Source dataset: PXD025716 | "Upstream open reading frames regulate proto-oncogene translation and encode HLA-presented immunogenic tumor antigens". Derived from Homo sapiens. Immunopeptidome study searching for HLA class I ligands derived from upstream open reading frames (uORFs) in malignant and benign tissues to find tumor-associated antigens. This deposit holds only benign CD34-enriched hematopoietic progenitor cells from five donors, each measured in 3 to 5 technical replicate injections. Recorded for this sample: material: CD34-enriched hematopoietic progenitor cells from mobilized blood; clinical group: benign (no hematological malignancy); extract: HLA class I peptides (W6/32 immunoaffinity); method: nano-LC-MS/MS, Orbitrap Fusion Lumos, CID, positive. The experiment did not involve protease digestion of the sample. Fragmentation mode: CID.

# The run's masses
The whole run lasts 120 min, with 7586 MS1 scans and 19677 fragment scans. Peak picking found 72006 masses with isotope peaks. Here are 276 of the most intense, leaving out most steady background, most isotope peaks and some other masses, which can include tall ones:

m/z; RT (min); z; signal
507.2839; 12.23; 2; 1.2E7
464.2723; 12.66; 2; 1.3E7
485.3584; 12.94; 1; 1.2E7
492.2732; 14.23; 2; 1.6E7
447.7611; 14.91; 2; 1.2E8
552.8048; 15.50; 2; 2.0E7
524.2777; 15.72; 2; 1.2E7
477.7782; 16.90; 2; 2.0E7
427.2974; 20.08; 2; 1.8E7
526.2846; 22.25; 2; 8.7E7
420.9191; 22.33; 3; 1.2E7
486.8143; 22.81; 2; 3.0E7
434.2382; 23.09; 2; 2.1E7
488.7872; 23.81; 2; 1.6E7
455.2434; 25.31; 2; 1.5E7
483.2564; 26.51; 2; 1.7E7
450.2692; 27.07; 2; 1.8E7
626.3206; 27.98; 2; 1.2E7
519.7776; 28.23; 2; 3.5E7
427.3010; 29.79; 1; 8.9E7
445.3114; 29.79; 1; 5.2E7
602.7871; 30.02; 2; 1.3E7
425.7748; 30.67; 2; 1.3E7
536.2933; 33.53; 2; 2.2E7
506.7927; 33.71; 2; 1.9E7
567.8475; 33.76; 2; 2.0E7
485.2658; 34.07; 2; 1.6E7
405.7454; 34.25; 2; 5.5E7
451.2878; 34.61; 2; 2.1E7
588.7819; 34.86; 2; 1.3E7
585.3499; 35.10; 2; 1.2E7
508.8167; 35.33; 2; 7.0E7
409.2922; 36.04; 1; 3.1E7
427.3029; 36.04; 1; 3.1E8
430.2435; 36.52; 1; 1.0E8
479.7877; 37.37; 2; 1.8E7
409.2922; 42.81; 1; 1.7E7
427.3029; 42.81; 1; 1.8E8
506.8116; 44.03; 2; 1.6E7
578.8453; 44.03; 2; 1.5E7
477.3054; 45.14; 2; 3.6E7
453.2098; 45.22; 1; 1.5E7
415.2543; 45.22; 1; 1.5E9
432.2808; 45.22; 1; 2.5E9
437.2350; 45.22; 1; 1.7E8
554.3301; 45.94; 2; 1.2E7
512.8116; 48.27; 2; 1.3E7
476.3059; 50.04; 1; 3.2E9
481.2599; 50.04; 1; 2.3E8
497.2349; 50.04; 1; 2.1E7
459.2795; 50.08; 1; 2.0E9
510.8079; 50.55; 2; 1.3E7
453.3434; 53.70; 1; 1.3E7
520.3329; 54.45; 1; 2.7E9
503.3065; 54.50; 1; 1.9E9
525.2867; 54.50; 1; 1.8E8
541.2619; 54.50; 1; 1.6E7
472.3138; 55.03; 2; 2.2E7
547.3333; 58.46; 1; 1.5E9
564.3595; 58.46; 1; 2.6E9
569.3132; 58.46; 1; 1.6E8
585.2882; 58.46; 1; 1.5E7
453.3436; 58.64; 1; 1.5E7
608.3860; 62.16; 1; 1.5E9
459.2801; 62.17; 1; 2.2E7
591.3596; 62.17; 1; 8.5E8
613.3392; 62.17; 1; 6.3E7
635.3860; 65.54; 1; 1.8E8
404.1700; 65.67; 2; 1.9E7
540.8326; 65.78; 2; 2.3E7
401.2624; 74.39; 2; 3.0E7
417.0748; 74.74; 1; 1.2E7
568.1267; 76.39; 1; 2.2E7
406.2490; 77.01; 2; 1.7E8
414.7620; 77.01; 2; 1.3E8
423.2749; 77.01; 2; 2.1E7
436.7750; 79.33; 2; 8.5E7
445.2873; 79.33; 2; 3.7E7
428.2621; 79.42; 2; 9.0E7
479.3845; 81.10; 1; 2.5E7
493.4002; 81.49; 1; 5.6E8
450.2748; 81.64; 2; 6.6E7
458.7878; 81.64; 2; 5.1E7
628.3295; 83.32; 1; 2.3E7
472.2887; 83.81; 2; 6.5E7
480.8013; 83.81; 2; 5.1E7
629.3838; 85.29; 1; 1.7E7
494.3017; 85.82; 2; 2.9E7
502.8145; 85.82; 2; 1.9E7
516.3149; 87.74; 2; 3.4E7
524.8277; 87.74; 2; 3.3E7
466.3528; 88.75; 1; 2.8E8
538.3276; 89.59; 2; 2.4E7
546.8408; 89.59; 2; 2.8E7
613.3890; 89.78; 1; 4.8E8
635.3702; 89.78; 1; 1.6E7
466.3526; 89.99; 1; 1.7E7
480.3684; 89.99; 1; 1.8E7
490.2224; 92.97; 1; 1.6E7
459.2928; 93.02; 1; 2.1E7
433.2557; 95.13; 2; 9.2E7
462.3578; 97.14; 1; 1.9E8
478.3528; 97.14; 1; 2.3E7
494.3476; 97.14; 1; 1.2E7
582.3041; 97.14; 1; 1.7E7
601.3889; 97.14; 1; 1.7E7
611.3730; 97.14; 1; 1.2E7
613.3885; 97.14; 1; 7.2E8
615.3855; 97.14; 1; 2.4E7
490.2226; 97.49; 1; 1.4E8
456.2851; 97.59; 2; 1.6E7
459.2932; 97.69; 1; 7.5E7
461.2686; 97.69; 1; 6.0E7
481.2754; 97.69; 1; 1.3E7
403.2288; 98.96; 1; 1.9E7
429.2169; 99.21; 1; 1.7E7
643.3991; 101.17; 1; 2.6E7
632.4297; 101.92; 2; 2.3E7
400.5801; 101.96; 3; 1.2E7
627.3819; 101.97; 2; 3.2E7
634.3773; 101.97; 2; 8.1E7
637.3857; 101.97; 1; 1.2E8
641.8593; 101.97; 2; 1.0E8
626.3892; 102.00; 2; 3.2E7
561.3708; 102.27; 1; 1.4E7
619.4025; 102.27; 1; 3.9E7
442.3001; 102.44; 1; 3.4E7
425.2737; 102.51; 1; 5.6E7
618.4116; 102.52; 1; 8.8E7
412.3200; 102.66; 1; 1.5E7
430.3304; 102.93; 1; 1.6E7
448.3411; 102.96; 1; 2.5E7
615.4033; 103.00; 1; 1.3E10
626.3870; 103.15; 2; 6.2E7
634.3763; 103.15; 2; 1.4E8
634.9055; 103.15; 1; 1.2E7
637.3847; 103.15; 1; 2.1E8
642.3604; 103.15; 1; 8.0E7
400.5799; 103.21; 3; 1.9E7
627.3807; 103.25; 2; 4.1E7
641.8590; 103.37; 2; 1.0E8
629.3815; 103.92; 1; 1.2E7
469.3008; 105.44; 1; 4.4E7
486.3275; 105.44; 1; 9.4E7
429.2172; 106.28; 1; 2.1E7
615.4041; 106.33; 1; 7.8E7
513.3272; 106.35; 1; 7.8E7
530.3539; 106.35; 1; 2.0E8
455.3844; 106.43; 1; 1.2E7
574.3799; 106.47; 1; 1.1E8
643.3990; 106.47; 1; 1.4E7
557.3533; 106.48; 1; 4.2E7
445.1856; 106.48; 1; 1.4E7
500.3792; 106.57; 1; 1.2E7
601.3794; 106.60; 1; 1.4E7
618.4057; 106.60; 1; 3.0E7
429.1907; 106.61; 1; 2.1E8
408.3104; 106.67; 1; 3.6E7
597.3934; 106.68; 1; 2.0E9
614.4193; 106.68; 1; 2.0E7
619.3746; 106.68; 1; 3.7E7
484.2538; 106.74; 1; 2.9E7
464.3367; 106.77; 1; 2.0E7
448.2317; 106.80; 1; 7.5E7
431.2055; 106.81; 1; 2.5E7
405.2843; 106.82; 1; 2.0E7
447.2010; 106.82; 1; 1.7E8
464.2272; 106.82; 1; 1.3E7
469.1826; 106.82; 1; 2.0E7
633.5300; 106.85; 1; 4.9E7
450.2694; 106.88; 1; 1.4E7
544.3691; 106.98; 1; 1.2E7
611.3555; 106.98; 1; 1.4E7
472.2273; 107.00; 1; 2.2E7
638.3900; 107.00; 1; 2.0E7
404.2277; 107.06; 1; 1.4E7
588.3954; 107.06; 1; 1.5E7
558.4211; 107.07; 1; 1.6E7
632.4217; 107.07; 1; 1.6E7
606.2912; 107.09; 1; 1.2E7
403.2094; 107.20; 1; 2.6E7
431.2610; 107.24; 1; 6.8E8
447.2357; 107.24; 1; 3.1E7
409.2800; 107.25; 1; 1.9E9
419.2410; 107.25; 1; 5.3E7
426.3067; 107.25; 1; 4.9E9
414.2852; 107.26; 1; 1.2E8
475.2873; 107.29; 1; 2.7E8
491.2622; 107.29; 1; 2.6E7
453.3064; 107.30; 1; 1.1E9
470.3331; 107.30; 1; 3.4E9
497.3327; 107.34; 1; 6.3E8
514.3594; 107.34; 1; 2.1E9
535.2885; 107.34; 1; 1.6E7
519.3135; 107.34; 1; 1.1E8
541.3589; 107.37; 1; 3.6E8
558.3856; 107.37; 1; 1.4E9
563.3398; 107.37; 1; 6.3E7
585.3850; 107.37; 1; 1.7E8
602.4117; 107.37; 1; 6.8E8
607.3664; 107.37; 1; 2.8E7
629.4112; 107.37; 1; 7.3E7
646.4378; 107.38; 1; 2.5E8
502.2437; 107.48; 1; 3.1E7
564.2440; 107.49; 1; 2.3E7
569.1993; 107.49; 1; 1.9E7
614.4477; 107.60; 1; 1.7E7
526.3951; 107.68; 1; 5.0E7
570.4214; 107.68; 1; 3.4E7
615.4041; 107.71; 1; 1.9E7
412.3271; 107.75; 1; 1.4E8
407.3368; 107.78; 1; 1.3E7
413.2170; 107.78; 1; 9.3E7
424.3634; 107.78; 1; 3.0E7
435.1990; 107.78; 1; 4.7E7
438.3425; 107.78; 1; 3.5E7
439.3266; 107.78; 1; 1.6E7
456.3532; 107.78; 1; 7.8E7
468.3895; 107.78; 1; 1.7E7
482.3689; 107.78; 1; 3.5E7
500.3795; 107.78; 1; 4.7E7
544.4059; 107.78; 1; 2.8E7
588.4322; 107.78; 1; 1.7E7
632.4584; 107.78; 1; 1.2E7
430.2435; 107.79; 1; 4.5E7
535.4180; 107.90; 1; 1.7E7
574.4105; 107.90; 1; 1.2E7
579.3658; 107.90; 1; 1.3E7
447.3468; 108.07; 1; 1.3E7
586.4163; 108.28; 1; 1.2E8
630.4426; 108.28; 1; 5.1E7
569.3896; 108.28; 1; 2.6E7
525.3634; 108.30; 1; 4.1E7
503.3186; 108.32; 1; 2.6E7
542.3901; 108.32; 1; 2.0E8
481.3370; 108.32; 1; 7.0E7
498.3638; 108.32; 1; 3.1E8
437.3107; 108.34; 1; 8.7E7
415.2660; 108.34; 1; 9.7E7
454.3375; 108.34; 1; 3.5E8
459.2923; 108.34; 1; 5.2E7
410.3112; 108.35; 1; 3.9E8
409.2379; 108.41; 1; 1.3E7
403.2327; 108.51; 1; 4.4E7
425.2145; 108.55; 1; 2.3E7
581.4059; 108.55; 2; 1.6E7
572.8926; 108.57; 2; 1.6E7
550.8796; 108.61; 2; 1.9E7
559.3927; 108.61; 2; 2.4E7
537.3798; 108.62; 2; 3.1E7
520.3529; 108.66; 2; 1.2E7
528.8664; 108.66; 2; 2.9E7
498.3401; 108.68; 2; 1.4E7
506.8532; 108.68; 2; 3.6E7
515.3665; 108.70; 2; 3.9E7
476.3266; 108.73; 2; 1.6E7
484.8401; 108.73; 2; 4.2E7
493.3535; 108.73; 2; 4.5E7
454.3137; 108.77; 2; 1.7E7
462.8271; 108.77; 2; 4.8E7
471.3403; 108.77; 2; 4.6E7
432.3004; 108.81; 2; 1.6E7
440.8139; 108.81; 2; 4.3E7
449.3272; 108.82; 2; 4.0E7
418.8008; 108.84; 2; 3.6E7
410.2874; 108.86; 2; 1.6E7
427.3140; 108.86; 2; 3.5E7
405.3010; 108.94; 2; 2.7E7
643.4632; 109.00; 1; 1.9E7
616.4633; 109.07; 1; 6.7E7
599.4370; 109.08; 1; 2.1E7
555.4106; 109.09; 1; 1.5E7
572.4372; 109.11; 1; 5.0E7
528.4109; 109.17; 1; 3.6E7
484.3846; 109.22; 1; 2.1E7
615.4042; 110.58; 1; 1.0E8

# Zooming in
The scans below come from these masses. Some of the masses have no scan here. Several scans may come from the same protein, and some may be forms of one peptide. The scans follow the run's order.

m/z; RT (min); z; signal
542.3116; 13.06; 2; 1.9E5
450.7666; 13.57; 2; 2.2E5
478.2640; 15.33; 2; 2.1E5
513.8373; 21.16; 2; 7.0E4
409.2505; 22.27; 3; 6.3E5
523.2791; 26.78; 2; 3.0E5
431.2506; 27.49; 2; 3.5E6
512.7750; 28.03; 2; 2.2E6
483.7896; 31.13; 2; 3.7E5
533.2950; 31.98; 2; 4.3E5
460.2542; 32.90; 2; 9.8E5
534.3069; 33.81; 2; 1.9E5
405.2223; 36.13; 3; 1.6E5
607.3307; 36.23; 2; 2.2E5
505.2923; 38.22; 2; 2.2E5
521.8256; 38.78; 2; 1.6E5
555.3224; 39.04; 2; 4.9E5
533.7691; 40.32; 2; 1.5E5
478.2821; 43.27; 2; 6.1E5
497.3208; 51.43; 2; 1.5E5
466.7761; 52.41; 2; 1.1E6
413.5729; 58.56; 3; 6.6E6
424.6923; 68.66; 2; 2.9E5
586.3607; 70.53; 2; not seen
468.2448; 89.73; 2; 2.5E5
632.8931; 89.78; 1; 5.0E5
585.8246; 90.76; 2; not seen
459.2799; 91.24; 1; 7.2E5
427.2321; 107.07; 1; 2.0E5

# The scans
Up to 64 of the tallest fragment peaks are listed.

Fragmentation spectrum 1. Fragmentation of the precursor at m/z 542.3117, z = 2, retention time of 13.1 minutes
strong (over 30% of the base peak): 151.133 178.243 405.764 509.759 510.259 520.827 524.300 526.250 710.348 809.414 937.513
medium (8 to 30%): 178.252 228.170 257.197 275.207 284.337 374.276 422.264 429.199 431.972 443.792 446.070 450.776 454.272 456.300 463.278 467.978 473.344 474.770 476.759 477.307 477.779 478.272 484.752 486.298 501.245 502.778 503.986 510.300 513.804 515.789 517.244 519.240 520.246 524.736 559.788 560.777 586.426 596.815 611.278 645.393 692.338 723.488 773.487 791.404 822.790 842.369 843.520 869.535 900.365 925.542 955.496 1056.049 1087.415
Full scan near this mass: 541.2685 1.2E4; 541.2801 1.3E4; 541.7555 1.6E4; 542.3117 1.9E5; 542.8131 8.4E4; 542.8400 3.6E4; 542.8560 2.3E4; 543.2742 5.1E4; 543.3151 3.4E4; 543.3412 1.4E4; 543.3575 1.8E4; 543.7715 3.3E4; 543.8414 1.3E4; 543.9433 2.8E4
Fragment annotation: 275.21 is y2, 374.28 is y3, 473.34 is y4, 586.43 is y5, 723.49 is y6, 405.76 is y7++, 925.54 is y8, 463.28 is y8++, 513.80 is y9++, 611.28 is b6, 710.35 is b7, 809.41 is b8, 937.51 is b9, 257.20 is y2-H2O, 454.27 is y8-H2O++, 692.34 is b7-H2O, 791.40 is b8-H2O
Assignment: GTDSHLVVKK 99%
From: Arf-GAP with Rho-GAP domain, ANK repeat and PH domain-containing protein 1 (ARAP1, Q96P48)

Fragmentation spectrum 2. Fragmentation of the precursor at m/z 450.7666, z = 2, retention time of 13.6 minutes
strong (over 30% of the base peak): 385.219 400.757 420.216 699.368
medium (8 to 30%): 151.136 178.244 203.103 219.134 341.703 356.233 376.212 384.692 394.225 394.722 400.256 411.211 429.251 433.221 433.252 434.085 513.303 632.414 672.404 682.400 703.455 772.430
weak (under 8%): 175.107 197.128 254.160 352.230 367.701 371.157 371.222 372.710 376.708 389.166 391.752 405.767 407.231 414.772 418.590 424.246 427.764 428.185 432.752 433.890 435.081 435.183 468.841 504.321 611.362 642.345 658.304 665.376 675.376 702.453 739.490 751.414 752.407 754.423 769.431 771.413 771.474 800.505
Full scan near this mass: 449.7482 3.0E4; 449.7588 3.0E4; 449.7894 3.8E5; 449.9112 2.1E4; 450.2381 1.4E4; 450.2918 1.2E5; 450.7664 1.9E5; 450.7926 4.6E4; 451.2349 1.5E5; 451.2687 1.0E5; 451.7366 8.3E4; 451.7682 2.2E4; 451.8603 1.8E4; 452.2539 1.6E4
Fragment annotation: 219.13 is y2, 675.38 is y7, 772.43 is y8, 611.36 is b6, 682.40 is b7, 341.70 is b7++, 769.43 is b8, 385.22 is b8++, 754.42 is y8-H2O, 665.38 is b7-NH3, 751.41 is b8-H2O, 752.41 is b8-NH3, 376.21 is b8-H2O++, 376.71 is b8-NH3++
Assignment: KPRSAAASL 99%
From: Phosphatidylinositol 4,5-bisphosphate 3-kinase catalytic subunit gamma isoform (PIK3CG, P48736)

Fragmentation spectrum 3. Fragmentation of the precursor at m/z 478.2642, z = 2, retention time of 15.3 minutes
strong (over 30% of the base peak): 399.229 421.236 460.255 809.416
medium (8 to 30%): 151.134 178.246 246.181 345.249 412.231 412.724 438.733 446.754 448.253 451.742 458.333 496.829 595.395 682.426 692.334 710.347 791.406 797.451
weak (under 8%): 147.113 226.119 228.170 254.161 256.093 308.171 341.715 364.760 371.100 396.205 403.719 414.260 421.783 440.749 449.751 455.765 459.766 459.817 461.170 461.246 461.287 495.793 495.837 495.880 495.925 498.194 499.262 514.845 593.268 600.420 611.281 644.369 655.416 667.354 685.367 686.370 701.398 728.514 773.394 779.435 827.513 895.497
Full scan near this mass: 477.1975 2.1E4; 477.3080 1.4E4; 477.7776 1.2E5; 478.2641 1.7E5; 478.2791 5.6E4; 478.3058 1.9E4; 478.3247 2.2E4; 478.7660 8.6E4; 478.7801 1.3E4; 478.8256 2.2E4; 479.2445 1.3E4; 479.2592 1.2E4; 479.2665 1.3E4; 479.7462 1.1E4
Relative to scan 1, this peptide measures about 128.09 Da lighter. Shared peaks include that scan's b6, b7 and b8. Moved by the same mass: scan 1's y2 to 147.11 (y1 here), y3 to 246.18 (y2 here), y4 to 345.25 (y3 here), y5 to 458.33 (y4 here), y6 to 595.40 (y5 here).
Fragment annotation: 147.11 is y1, 246.18 is y2, 345.25 is y3, 458.33 is y4, 595.40 is y5, 682.43 is y6, 341.72 is y6++, 797.45 is y7, 399.23 is y7++, 449.75 is y8++, 498.19 is b5, 611.28 is b6, 710.35 is b7, 809.42 is b8, 228.17 is y2-H2O, 779.44 is y7-H2O, 440.75 is y8-H2O++, 256.09 is b3-H2O, 593.27 is b6-H2O, 692.33 is b7-H2O, 791.41 is b8-H2O, 396.21 is b8-H2O++
Assignment: GTDSHLVVK 99%
From: Arf-GAP with Rho-GAP domain, ANK repeat and PH domain-containing protein 1 (ARAP1, Q96P48)

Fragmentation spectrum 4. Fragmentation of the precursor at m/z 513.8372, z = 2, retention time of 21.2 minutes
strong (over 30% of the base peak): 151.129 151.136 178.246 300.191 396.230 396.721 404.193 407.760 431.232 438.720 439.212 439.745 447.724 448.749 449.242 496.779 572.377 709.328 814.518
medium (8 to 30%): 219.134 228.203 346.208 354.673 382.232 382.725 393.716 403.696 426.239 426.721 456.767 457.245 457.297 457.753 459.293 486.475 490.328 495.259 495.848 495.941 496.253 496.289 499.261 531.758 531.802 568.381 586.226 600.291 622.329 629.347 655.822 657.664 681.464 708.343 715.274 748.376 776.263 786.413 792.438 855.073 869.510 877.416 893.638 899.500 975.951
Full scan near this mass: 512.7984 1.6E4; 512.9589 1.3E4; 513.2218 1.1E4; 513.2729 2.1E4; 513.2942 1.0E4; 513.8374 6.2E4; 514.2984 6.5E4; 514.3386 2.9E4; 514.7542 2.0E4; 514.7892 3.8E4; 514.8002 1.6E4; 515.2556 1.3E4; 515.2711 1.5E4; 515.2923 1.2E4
Fragment annotation: 346.21 is y3, 459.29 is y4, 572.38 is y5, 814.52 is y7, 407.76 is y7++, 457.30 is y8++, 568.38 is b5, 681.46 is b6
Assignment: IVNKLIAQK 90%
From: E3 UFM1-protein ligase 1 (UFL1, O94874)

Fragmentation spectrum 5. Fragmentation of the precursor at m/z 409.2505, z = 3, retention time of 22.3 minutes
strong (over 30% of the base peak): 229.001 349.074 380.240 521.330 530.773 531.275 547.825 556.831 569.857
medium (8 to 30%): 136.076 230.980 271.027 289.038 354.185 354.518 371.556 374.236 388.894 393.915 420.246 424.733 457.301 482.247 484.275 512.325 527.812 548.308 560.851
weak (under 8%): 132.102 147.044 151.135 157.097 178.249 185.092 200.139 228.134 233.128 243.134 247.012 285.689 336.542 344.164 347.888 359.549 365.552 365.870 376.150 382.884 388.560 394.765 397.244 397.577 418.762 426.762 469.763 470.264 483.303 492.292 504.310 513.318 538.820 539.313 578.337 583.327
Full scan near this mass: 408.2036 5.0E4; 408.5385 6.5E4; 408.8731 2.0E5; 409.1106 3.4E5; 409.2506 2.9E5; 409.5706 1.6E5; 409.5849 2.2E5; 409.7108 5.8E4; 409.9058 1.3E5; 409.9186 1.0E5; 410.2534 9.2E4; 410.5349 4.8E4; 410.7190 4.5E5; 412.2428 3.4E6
Fragment annotation: 132.10 is y1, 457.30 is y7++, 521.33 is y8++, 347.89 is y8+++, 569.86 is y9++, 380.24 is y9+++, 185.09 is b2, 426.76 is b7++, 483.30 is b8++, 547.83 is b9++, 243.13 is y2-H2O, 512.33 is y8-H2O++, 560.85 is y9-H2O++, 538.82 is b9-H2O++, 539.31 is b9-NH3++, 157.10 is a2
Assignment: SPQVRRKLEL 99%
From: HAUS augmin-like complex subunit 5 (HAUS5, O94927)

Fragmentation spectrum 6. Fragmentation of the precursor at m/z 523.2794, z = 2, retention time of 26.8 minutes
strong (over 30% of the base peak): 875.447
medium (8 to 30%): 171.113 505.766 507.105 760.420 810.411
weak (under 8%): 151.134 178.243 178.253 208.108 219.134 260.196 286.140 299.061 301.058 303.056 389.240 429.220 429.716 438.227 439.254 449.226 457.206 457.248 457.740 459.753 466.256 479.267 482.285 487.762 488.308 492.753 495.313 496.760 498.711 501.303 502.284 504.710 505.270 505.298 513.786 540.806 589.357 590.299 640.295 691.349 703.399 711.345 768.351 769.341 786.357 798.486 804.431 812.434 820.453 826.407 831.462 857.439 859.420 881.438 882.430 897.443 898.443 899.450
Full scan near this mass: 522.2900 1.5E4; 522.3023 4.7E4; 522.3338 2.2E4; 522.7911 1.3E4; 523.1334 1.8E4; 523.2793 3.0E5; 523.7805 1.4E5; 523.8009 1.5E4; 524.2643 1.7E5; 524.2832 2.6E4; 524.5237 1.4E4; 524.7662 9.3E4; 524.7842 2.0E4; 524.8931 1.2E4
Fragment annotation: 260.20 is y2, 389.24 is y3, 488.31 is y4, 589.36 is y5, 703.40 is y6, 760.42 is y7, 875.45 is y8, 438.23 is y8++, 487.76 is y9++, 171.11 is b2, 286.14 is b3, 457.21 is b5, 786.36 is b8, 899.45 is b9, 857.44 is y8-H2O, 429.22 is y8-H2O++, 429.72 is y8-NH3++, 640.30 is b7-NH3, 768.35 is b8-H2O, 769.34 is b8-NH3, 881.44 is b9-H2O
Assignment: AVDGNTVELK 99%
From: Heterogeneous nuclear ribonucleoprotein A0 (HNRNPA0, Q13151)

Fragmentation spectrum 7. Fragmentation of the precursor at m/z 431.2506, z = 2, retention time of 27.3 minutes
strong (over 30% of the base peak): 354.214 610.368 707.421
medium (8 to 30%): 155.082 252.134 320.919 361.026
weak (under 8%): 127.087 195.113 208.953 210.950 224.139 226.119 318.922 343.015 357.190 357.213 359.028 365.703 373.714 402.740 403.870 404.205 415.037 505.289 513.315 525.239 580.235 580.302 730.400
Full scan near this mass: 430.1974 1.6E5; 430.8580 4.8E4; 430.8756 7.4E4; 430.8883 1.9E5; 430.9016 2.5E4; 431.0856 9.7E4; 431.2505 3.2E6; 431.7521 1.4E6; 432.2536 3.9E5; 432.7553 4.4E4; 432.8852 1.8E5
Fragment annotation: 357.21 is y3, 513.32 is y4, 610.37 is y5, 707.42 is y6, 354.21 is y6++, 402.74 is y7++, 155.08 is b2, 252.13 is b3, 505.29 is b5, 730.40 is b7, 365.70 is b7++, 357.19 is b7-NH3++, 127.09 is a2, 224.14 is a3, 195.11 is internal PP, 226.12 is internal PQ
Assignment: GPPPRPQL 99%
From: Alpha-1B-glycoprotein (A1BG, P04217)

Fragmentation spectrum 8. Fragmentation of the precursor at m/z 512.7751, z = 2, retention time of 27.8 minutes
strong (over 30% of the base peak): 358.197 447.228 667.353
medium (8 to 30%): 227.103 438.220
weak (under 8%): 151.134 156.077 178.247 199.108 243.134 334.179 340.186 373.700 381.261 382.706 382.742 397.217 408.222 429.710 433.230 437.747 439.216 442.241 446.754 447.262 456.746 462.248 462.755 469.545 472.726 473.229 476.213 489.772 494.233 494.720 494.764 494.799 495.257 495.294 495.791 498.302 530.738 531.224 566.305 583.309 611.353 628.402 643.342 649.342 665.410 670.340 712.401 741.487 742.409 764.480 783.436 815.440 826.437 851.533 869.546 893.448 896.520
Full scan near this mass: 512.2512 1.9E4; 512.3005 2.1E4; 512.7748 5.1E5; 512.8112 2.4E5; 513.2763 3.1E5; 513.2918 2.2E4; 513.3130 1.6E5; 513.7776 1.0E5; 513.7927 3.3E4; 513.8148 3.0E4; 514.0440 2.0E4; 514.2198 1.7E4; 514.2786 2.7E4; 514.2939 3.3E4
Fragment annotation: 358.20 is y3, 583.31 is y5, 670.34 is y6, 826.44 is y7, 462.25 is y8++, 199.11 is b2, 442.24 is b4, 667.35 is b6, 334.18 is b6++, 382.71 is b7++, 893.45 is b8, 447.23 is b8++, 243.13 is y2-H2O, 340.19 is y3-H2O, 649.34 is b6-H2O, 373.70 is b7-H2O++, 438.22 is b8-H2O++, 227.10 is internal PE, 566.31 is internal PRSPQ
Assignment: TPRSPQPEL 99%
From: PML-RARA-regulated adapter molecule 1 (PRAM1, Q96QH2)
Probable second peptide in the scan: KLATTILQH [z=2] - 156.08 is y1, 397.22 is y3, 611.35 is y5, 628.40 is b6, 712.40 is y6, 741.49 is b7, 783.44 is y7, 869.55 is b8, 896.52 is y8

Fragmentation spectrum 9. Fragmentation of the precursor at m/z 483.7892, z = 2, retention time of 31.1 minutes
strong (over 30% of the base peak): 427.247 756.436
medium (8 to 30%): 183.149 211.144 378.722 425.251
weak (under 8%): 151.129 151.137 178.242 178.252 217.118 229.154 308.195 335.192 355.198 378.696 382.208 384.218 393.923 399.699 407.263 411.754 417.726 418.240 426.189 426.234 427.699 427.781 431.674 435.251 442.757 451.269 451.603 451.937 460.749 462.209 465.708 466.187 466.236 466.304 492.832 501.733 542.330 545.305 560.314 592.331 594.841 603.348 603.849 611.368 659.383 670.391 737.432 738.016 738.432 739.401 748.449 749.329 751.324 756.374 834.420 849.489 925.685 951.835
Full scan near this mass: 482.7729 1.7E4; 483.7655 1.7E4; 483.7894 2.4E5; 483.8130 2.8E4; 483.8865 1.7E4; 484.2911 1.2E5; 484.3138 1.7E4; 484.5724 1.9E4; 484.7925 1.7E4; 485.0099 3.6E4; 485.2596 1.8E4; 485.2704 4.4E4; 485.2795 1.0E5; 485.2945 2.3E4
Fragment annotation: 560.31 is y5, 659.38 is y6, 756.44 is y7, 378.72 is y7++, 427.25 is y8++, 211.14 is b2, 308.20 is b3, 407.26 is b4, 748.45 is b7, 849.49 is b8, 425.25 is b8++, 738.43 is y7-H2O, 418.24 is y8-H2O++, 183.15 is a2
Assignment: LPPVNRATV 99%
From: Arf-GAP with Rho-GAP domain, ANK repeat and PH domain-containing protein 1 (ARAP1, Q96P48)

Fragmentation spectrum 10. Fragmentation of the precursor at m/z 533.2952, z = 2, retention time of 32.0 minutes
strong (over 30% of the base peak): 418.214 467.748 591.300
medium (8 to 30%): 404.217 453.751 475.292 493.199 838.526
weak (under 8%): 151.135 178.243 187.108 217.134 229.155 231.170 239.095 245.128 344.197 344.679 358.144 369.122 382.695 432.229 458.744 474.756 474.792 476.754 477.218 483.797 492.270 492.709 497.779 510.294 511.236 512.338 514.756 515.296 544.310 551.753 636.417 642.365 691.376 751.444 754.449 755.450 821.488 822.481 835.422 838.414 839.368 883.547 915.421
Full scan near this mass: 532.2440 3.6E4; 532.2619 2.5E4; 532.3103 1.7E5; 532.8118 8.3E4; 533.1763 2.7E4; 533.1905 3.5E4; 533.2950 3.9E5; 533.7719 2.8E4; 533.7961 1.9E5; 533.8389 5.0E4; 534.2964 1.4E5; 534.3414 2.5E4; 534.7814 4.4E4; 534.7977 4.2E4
Fragment annotation: 231.17 is y2, 475.29 is y4, 497.78 is y8++, 591.30 is b5, 344.68 is b6++, 835.42 is b7, 418.21 is b7++, 467.75 is b8++, 458.74 is b8-H2O++, 217.13 is internal PF-CO, 245.13 is internal PF, 344.20 is internal PFV
Assignment: APREHPFVL 99%
From: General transcription factor IIF subunit 2 (GTF2F2, P13984)

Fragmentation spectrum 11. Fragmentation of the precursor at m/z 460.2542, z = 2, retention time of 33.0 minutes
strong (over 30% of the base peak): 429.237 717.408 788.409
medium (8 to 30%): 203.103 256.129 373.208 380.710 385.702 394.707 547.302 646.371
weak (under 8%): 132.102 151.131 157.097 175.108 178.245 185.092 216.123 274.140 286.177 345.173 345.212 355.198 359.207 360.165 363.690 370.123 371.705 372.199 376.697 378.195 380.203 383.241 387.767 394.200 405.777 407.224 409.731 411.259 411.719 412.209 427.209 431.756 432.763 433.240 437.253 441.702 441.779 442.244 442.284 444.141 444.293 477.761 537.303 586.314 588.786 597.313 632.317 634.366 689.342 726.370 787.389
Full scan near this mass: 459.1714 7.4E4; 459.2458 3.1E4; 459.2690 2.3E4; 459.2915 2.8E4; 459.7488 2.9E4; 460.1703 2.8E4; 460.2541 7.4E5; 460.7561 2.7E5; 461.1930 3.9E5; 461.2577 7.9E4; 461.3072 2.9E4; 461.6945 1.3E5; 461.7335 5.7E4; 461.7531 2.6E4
Fragment annotation: 132.10 is y1, 444.29 is y4, 547.30 is y5, 646.37 is y6, 717.41 is y7, 359.21 is y7++, 409.73 is y8++, 203.10 is b2, 274.14 is b3, 373.21 is b4, 632.32 is b6, 689.34 is b7, 345.17 is b7++, 788.41 is b8, 394.71 is b8++, 185.09 is b2-H2O, 256.13 is b3-H2O, 355.20 is b4-H2O, 385.70 is b8-H2O++, 175.11 is a2, 345.21 is a4, 157.10 is internal GV
Assignment: TTAVCRGVL 99%
From: Alpha-1B-glycoprotein (A1BG, P04217)

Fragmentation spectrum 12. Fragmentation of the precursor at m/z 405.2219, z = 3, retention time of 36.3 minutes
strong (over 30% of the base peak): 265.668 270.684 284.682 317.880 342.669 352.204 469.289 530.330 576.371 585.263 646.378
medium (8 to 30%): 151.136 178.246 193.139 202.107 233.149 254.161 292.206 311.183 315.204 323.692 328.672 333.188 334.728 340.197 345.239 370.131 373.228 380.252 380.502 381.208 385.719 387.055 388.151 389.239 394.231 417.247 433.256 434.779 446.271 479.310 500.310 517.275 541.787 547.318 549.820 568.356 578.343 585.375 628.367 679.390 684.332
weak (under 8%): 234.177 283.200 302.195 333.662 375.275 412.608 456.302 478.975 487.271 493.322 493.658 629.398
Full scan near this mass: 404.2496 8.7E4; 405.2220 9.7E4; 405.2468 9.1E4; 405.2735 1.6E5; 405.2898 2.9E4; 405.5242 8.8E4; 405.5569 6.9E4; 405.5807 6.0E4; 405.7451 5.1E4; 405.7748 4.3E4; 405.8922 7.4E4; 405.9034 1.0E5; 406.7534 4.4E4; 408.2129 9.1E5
Fragment annotation: 417.25 is y3, 530.33 is y4, 265.67 is y4++, 629.40 is y5, 315.20 is y5++, 254.16 is b2, 585.26 is b5, 684.33 is b6, 342.67 is b6++, 541.79 is b9++, 333.66 is b6-H2O++
Assignment: RPSDEVIREL 99%
From: Inositol-tetrakisphosphate 1-kinase (ITPK1, Q13572)

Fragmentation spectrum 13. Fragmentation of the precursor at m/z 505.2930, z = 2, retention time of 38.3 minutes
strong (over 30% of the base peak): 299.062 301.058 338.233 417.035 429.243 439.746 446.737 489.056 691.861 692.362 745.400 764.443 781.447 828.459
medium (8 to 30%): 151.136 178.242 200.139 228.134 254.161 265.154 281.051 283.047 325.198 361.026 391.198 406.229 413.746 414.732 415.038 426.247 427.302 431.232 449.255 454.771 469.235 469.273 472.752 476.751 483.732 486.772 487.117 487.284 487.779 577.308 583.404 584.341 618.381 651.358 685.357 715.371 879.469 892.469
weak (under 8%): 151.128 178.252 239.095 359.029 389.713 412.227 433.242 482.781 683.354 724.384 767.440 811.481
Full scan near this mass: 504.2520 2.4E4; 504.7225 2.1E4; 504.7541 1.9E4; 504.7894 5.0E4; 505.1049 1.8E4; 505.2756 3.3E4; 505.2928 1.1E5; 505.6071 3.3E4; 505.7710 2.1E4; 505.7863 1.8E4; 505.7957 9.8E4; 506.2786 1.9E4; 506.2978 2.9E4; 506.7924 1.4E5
Fragment annotation: 487.28 is y4, 584.34 is y5, 811.48 is y7, 454.77 is y8++, 426.25 is b4, 651.36 is b6, 764.44 is b7, 439.75 is b8++, 228.13 is y2-H2O, 431.23 is b8-NH3++
Assignment: TPARPQLNL 90%
From: Proline-rich protein 14 (PRR14, Q9BWN1)

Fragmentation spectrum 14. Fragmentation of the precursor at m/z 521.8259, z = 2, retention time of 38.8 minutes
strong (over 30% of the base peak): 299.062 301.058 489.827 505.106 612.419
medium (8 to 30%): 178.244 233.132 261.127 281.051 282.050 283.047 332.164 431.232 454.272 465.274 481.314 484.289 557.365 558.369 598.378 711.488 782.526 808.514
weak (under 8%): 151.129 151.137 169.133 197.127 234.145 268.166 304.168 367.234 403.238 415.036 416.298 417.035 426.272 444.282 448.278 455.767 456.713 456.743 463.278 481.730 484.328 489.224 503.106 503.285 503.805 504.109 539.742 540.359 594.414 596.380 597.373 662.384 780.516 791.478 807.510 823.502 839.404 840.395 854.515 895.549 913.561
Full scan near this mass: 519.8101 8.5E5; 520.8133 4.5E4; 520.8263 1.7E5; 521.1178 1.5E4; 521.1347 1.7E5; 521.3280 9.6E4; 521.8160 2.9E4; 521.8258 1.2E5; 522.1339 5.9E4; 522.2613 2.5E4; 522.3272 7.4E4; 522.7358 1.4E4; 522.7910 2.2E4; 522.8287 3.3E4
Fragment annotation: 416.30 is y3, 612.42 is y5, 711.49 is y6, 782.53 is y7, 261.13 is b2, 332.16 is b3, 431.23 is b4, 197.13 is b2-CH4SO, 268.17 is b3-CH4SO, 367.23 is b4-CH4SO, 233.13 is a2, 304.17 is a3, 403.24 is a4, 489.83 is precursor-CH4SO++
Assignment: M[+15.9949]LAVPVRLK 99%
From: Putative uncharacterized protein ZNF436-AS1 (ZNF436-AS1, Q8NC38)

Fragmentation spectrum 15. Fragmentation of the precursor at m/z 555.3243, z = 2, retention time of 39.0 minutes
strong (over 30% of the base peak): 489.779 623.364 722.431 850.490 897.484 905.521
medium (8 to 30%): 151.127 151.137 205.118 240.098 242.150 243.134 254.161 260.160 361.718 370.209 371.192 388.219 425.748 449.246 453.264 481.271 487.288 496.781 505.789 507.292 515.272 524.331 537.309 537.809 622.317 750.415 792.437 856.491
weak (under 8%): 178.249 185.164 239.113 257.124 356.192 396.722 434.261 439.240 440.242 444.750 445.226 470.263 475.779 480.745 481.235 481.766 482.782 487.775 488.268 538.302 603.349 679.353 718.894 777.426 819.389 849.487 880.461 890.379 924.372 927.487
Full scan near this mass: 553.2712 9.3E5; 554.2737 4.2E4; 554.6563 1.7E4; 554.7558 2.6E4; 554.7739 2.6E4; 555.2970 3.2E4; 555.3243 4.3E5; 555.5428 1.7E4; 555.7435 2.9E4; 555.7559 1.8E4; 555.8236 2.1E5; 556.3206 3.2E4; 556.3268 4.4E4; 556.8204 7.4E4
Fragment annotation: 260.16 is y2, 388.22 is y3, 487.29 is y4, 856.49 is y8, 254.16 is b2, 439.24 is b4, 623.36 is b6, 722.43 is b7, 361.72 is b7++, 850.49 is b8, 425.75 is b8++, 489.78 is b9++, 242.15 is y2-H2O, 243.13 is y2-NH3, 370.21 is y3-H2O, 371.19 is y3-NH3, 470.26 is y4-NH3, 257.12 is internal QQ, 356.19 is internal VQQ
Assignment: RPNALAVQQL 99%
From: Pumilio homolog 1 (PUM1, Q14671)
Probable second peptide in the scan: VIFKDFVNK [z=2] - 507.29 is y4, 603.35 is b5, 622.32 is y5, 750.42 is b6, 849.49 is b7, 897.48 is y7

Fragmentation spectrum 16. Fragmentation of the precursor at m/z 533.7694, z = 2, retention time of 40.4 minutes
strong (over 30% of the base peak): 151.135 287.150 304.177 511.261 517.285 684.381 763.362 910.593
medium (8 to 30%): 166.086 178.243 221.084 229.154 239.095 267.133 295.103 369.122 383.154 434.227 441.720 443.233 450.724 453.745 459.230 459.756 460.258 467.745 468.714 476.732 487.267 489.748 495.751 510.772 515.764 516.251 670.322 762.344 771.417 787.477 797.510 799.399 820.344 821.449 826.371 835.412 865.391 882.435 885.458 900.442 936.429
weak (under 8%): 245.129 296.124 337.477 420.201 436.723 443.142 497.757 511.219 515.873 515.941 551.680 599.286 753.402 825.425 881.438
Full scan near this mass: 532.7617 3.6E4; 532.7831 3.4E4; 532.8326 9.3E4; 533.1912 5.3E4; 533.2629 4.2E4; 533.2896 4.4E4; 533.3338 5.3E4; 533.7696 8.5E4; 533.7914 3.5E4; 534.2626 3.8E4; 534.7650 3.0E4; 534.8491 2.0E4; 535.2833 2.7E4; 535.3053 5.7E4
Fragment annotation: 296.12 is y2, 383.15 is y3, 763.36 is y7, 304.18 is b2, 684.38 is b6, 771.42 is b7, 885.46 is b8, 443.23 is b8++, 287.15 is b2-NH3, 753.40 is b7-H2O, 434.23 is b8-H2O++
Assignment: FRPPSVSNY 99%
From: Sestrin-1 (SESN1, Q9Y6P5)

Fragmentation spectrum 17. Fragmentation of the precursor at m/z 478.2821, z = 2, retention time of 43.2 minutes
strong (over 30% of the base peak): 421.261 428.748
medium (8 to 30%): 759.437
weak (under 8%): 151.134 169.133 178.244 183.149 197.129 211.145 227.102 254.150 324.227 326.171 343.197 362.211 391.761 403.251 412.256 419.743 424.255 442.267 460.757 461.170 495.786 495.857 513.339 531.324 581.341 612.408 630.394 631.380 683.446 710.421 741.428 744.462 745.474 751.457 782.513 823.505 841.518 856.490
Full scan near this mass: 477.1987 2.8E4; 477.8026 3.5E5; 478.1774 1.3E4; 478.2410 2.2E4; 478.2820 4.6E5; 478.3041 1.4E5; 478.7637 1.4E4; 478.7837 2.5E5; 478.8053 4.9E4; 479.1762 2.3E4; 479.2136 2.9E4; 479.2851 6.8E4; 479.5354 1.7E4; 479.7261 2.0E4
Fragment annotation: 531.32 is y5, 630.39 is y6, 759.44 is y7, 856.49 is y8, 428.75 is y8++, 197.13 is b2, 326.17 is b3, 581.34 is b5, 419.74 is b8++, 741.43 is y7-H2O, 169.13 is a2, 227.10 is internal PE
Assignment: VPEVRLGSV 99%
From: Arf-GAP with Rho-GAP domain, ANK repeat and PH domain-containing protein 1 (ARAP1, Q96P48)
Probable second peptide in the scan: ATVAVPLVGK [z=2] - 343.20 is b4, 442.27 is b5, 513.34 is y5, 612.41 is y6, 683.45 is y7, 782.51 is y8

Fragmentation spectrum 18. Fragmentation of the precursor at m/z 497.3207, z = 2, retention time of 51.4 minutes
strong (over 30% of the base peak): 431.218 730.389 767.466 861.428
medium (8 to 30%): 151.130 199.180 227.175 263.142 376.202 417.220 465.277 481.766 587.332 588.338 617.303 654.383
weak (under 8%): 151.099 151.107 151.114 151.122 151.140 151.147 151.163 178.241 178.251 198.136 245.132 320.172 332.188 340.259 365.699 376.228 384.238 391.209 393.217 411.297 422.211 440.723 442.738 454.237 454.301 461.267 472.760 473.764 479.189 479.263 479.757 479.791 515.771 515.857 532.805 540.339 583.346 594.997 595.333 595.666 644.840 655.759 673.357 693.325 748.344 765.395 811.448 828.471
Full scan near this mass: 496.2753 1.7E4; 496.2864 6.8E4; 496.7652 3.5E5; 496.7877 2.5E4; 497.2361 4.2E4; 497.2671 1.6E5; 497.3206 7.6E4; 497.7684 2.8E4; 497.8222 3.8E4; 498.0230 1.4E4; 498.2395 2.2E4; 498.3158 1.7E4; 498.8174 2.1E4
Fragment annotation: 454.30 is y4, 583.35 is y5, 654.38 is y6, 767.47 is y7, 384.24 is y7++, 227.18 is b2, 340.26 is b3, 411.30 is b4, 540.34 is b5, 199.18 is a2
Assignment: LLLAEPPLK 99%
From: Trimeric intracellular cation channel type B (TMEM38B, Q9NVV0)

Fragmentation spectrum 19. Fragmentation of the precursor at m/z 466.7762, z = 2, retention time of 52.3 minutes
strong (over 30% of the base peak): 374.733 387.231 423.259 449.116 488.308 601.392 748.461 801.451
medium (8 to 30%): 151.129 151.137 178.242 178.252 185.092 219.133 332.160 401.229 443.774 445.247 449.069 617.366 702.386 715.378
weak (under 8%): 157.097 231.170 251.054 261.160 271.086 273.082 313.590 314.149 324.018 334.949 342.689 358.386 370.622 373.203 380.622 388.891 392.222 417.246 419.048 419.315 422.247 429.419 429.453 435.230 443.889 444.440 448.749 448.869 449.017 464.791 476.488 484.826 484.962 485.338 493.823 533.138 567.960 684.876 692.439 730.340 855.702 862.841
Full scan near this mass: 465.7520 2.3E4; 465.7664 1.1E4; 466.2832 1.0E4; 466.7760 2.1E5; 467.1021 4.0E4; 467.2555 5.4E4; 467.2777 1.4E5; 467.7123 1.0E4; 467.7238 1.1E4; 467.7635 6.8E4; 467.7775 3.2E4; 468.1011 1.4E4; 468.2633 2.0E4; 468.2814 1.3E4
Fragment annotation: 231.17 is y2, 488.31 is y4, 601.39 is y5, 748.46 is y6, 374.73 is y6++, 423.26 is y7++, 185.09 is b2, 332.16 is b3, 445.25 is b4, 702.39 is b6, 801.45 is b7, 401.23 is b7++, 314.15 is b3-H2O, 342.69 is b6-H2O++, 392.22 is b7-H2O++, 157.10 is a2, 261.16 is internal FL
Assignment: SPFLKEVL 99%
From: Carnitine O-palmitoyltransferase 1, liver isoform (CPT1A, P50416)

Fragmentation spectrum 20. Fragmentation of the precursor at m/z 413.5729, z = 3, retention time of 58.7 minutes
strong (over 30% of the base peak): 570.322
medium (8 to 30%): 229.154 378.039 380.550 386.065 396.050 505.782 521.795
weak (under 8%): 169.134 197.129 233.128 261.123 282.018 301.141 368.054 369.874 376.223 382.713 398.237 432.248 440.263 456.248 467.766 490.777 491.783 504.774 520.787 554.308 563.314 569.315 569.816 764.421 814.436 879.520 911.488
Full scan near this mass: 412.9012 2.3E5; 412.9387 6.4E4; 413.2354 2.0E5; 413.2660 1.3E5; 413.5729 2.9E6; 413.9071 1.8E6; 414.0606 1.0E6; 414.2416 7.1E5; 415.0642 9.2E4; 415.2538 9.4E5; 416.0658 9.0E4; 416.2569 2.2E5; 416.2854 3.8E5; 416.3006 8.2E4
Fragment annotation: 229.15 is y2, 376.22 is y3, 879.52 is y7, 440.26 is y7++, 521.80 is y8++, 570.32 is y9++, 380.55 is y9+++, 197.13 is b2, 432.25 is b7++, 505.78 is b8++, 554.31 is b9++, 169.13 is a2, 233.13 is internal PY-CO, 261.12 is internal PY, 764.42 is internal PYPRIH
Assignment: VPYPRIHFPL 99%
From: Tubulin alpha-1A chain (TUBA1A, Q71U36) (or a close relative)

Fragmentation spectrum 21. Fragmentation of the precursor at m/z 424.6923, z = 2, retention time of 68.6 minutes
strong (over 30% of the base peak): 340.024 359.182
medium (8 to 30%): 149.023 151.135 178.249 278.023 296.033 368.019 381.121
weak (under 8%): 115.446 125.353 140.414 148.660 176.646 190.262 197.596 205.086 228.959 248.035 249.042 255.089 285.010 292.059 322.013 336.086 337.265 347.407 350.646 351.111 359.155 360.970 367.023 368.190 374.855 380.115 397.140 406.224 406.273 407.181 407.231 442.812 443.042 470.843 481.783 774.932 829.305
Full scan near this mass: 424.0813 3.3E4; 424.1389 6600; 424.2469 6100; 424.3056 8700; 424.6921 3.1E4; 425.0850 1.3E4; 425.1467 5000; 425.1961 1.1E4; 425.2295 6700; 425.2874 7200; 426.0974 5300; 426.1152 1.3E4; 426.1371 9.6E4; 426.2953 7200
Fragment annotation: none made
Assignment: unknown

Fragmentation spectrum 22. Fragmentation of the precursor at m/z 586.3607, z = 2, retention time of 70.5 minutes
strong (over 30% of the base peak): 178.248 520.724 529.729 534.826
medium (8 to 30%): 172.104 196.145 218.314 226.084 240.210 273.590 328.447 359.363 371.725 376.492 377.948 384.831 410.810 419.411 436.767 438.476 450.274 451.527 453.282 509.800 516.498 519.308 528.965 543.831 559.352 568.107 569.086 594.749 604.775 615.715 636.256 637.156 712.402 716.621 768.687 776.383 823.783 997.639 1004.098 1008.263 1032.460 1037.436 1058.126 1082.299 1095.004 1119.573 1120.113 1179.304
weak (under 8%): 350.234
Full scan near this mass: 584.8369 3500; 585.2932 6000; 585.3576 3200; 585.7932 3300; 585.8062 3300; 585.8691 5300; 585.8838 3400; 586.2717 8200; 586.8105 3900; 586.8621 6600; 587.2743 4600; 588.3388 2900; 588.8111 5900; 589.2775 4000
Fragment annotation: none made
Assignment: unknown

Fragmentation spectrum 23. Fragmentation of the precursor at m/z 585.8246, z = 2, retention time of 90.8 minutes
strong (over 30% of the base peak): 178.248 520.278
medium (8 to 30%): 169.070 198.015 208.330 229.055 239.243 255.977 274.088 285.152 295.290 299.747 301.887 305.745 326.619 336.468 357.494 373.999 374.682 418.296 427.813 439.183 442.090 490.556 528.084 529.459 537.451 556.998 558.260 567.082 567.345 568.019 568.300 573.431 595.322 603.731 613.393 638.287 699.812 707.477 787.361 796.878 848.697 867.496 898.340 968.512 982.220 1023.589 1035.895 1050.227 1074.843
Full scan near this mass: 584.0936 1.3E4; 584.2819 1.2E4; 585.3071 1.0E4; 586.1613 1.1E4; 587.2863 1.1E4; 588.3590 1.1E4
Fragment annotation: none made
Assignment: unassigned

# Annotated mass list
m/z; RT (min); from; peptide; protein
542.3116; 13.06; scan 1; GTDSHLVVKK; ARAP1
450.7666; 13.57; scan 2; KPRSAAASL; PIK3CG
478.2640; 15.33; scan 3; GTDSHLVVK; ARAP1
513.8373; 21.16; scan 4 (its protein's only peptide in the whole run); IVNKLIAQK; UFL1 (rests on one peptide)
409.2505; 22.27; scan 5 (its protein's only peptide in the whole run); SPQVRRKLEL; HAUS5 (rests on one peptide)
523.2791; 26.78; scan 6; AVDGNTVELK; HNRNPA0
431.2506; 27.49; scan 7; GPPPRPQL; A1BG
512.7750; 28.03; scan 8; TPRSPQPEL; PRAM1
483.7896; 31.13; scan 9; LPPVNRATV; ARAP1
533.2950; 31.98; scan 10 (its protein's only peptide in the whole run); APREHPFVL; GTF2F2 (rests on one peptide)
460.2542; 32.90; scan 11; TTAVCRGVL; A1BG
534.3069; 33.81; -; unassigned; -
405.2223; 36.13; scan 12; RPSDEVIREL; ITPK1
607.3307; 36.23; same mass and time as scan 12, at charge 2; RPSDEVIREL; ITPK1
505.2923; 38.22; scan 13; TPARPQLNL; PRR14
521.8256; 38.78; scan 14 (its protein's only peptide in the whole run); M[+15.9949]LAVPVRLK; ZNF436-AS1 (rests on one peptide)
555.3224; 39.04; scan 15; RPNALAVQQL; PUM1
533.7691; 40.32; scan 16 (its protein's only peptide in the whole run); FRPPSVSNY; SESN1 (rests on one peptide)
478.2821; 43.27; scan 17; VPEVRLGSV; ARAP1
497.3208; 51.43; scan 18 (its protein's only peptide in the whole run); LLLAEPPLK; TMEM38B (rests on one peptide)
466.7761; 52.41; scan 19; SPFLKEVL; CPT1A
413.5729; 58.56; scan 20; VPYPRIHFPL; TUBA1A (or a close relative)
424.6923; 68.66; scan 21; unassigned; -
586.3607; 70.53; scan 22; unassigned; -
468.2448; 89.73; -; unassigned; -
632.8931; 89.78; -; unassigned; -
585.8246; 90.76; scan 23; unassigned; -
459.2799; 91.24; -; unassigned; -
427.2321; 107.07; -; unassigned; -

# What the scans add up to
- Scans 1, 3, 9 and 17: 4 peptides of Arf-GAP with Rho-GAP domain, ANK repeat and PH domain-containing protein 1 (ARAP1, Q96P48). These scans cover residues 1074-1082, 1249-1258 and 1412-1420 of its 1450 residues.
- Scans 7 and 11: 2 peptides of Alpha-1B-glycoprotein (A1BG, P04217). These scans cover residues 135-143 and 398-405 of its 495 residues.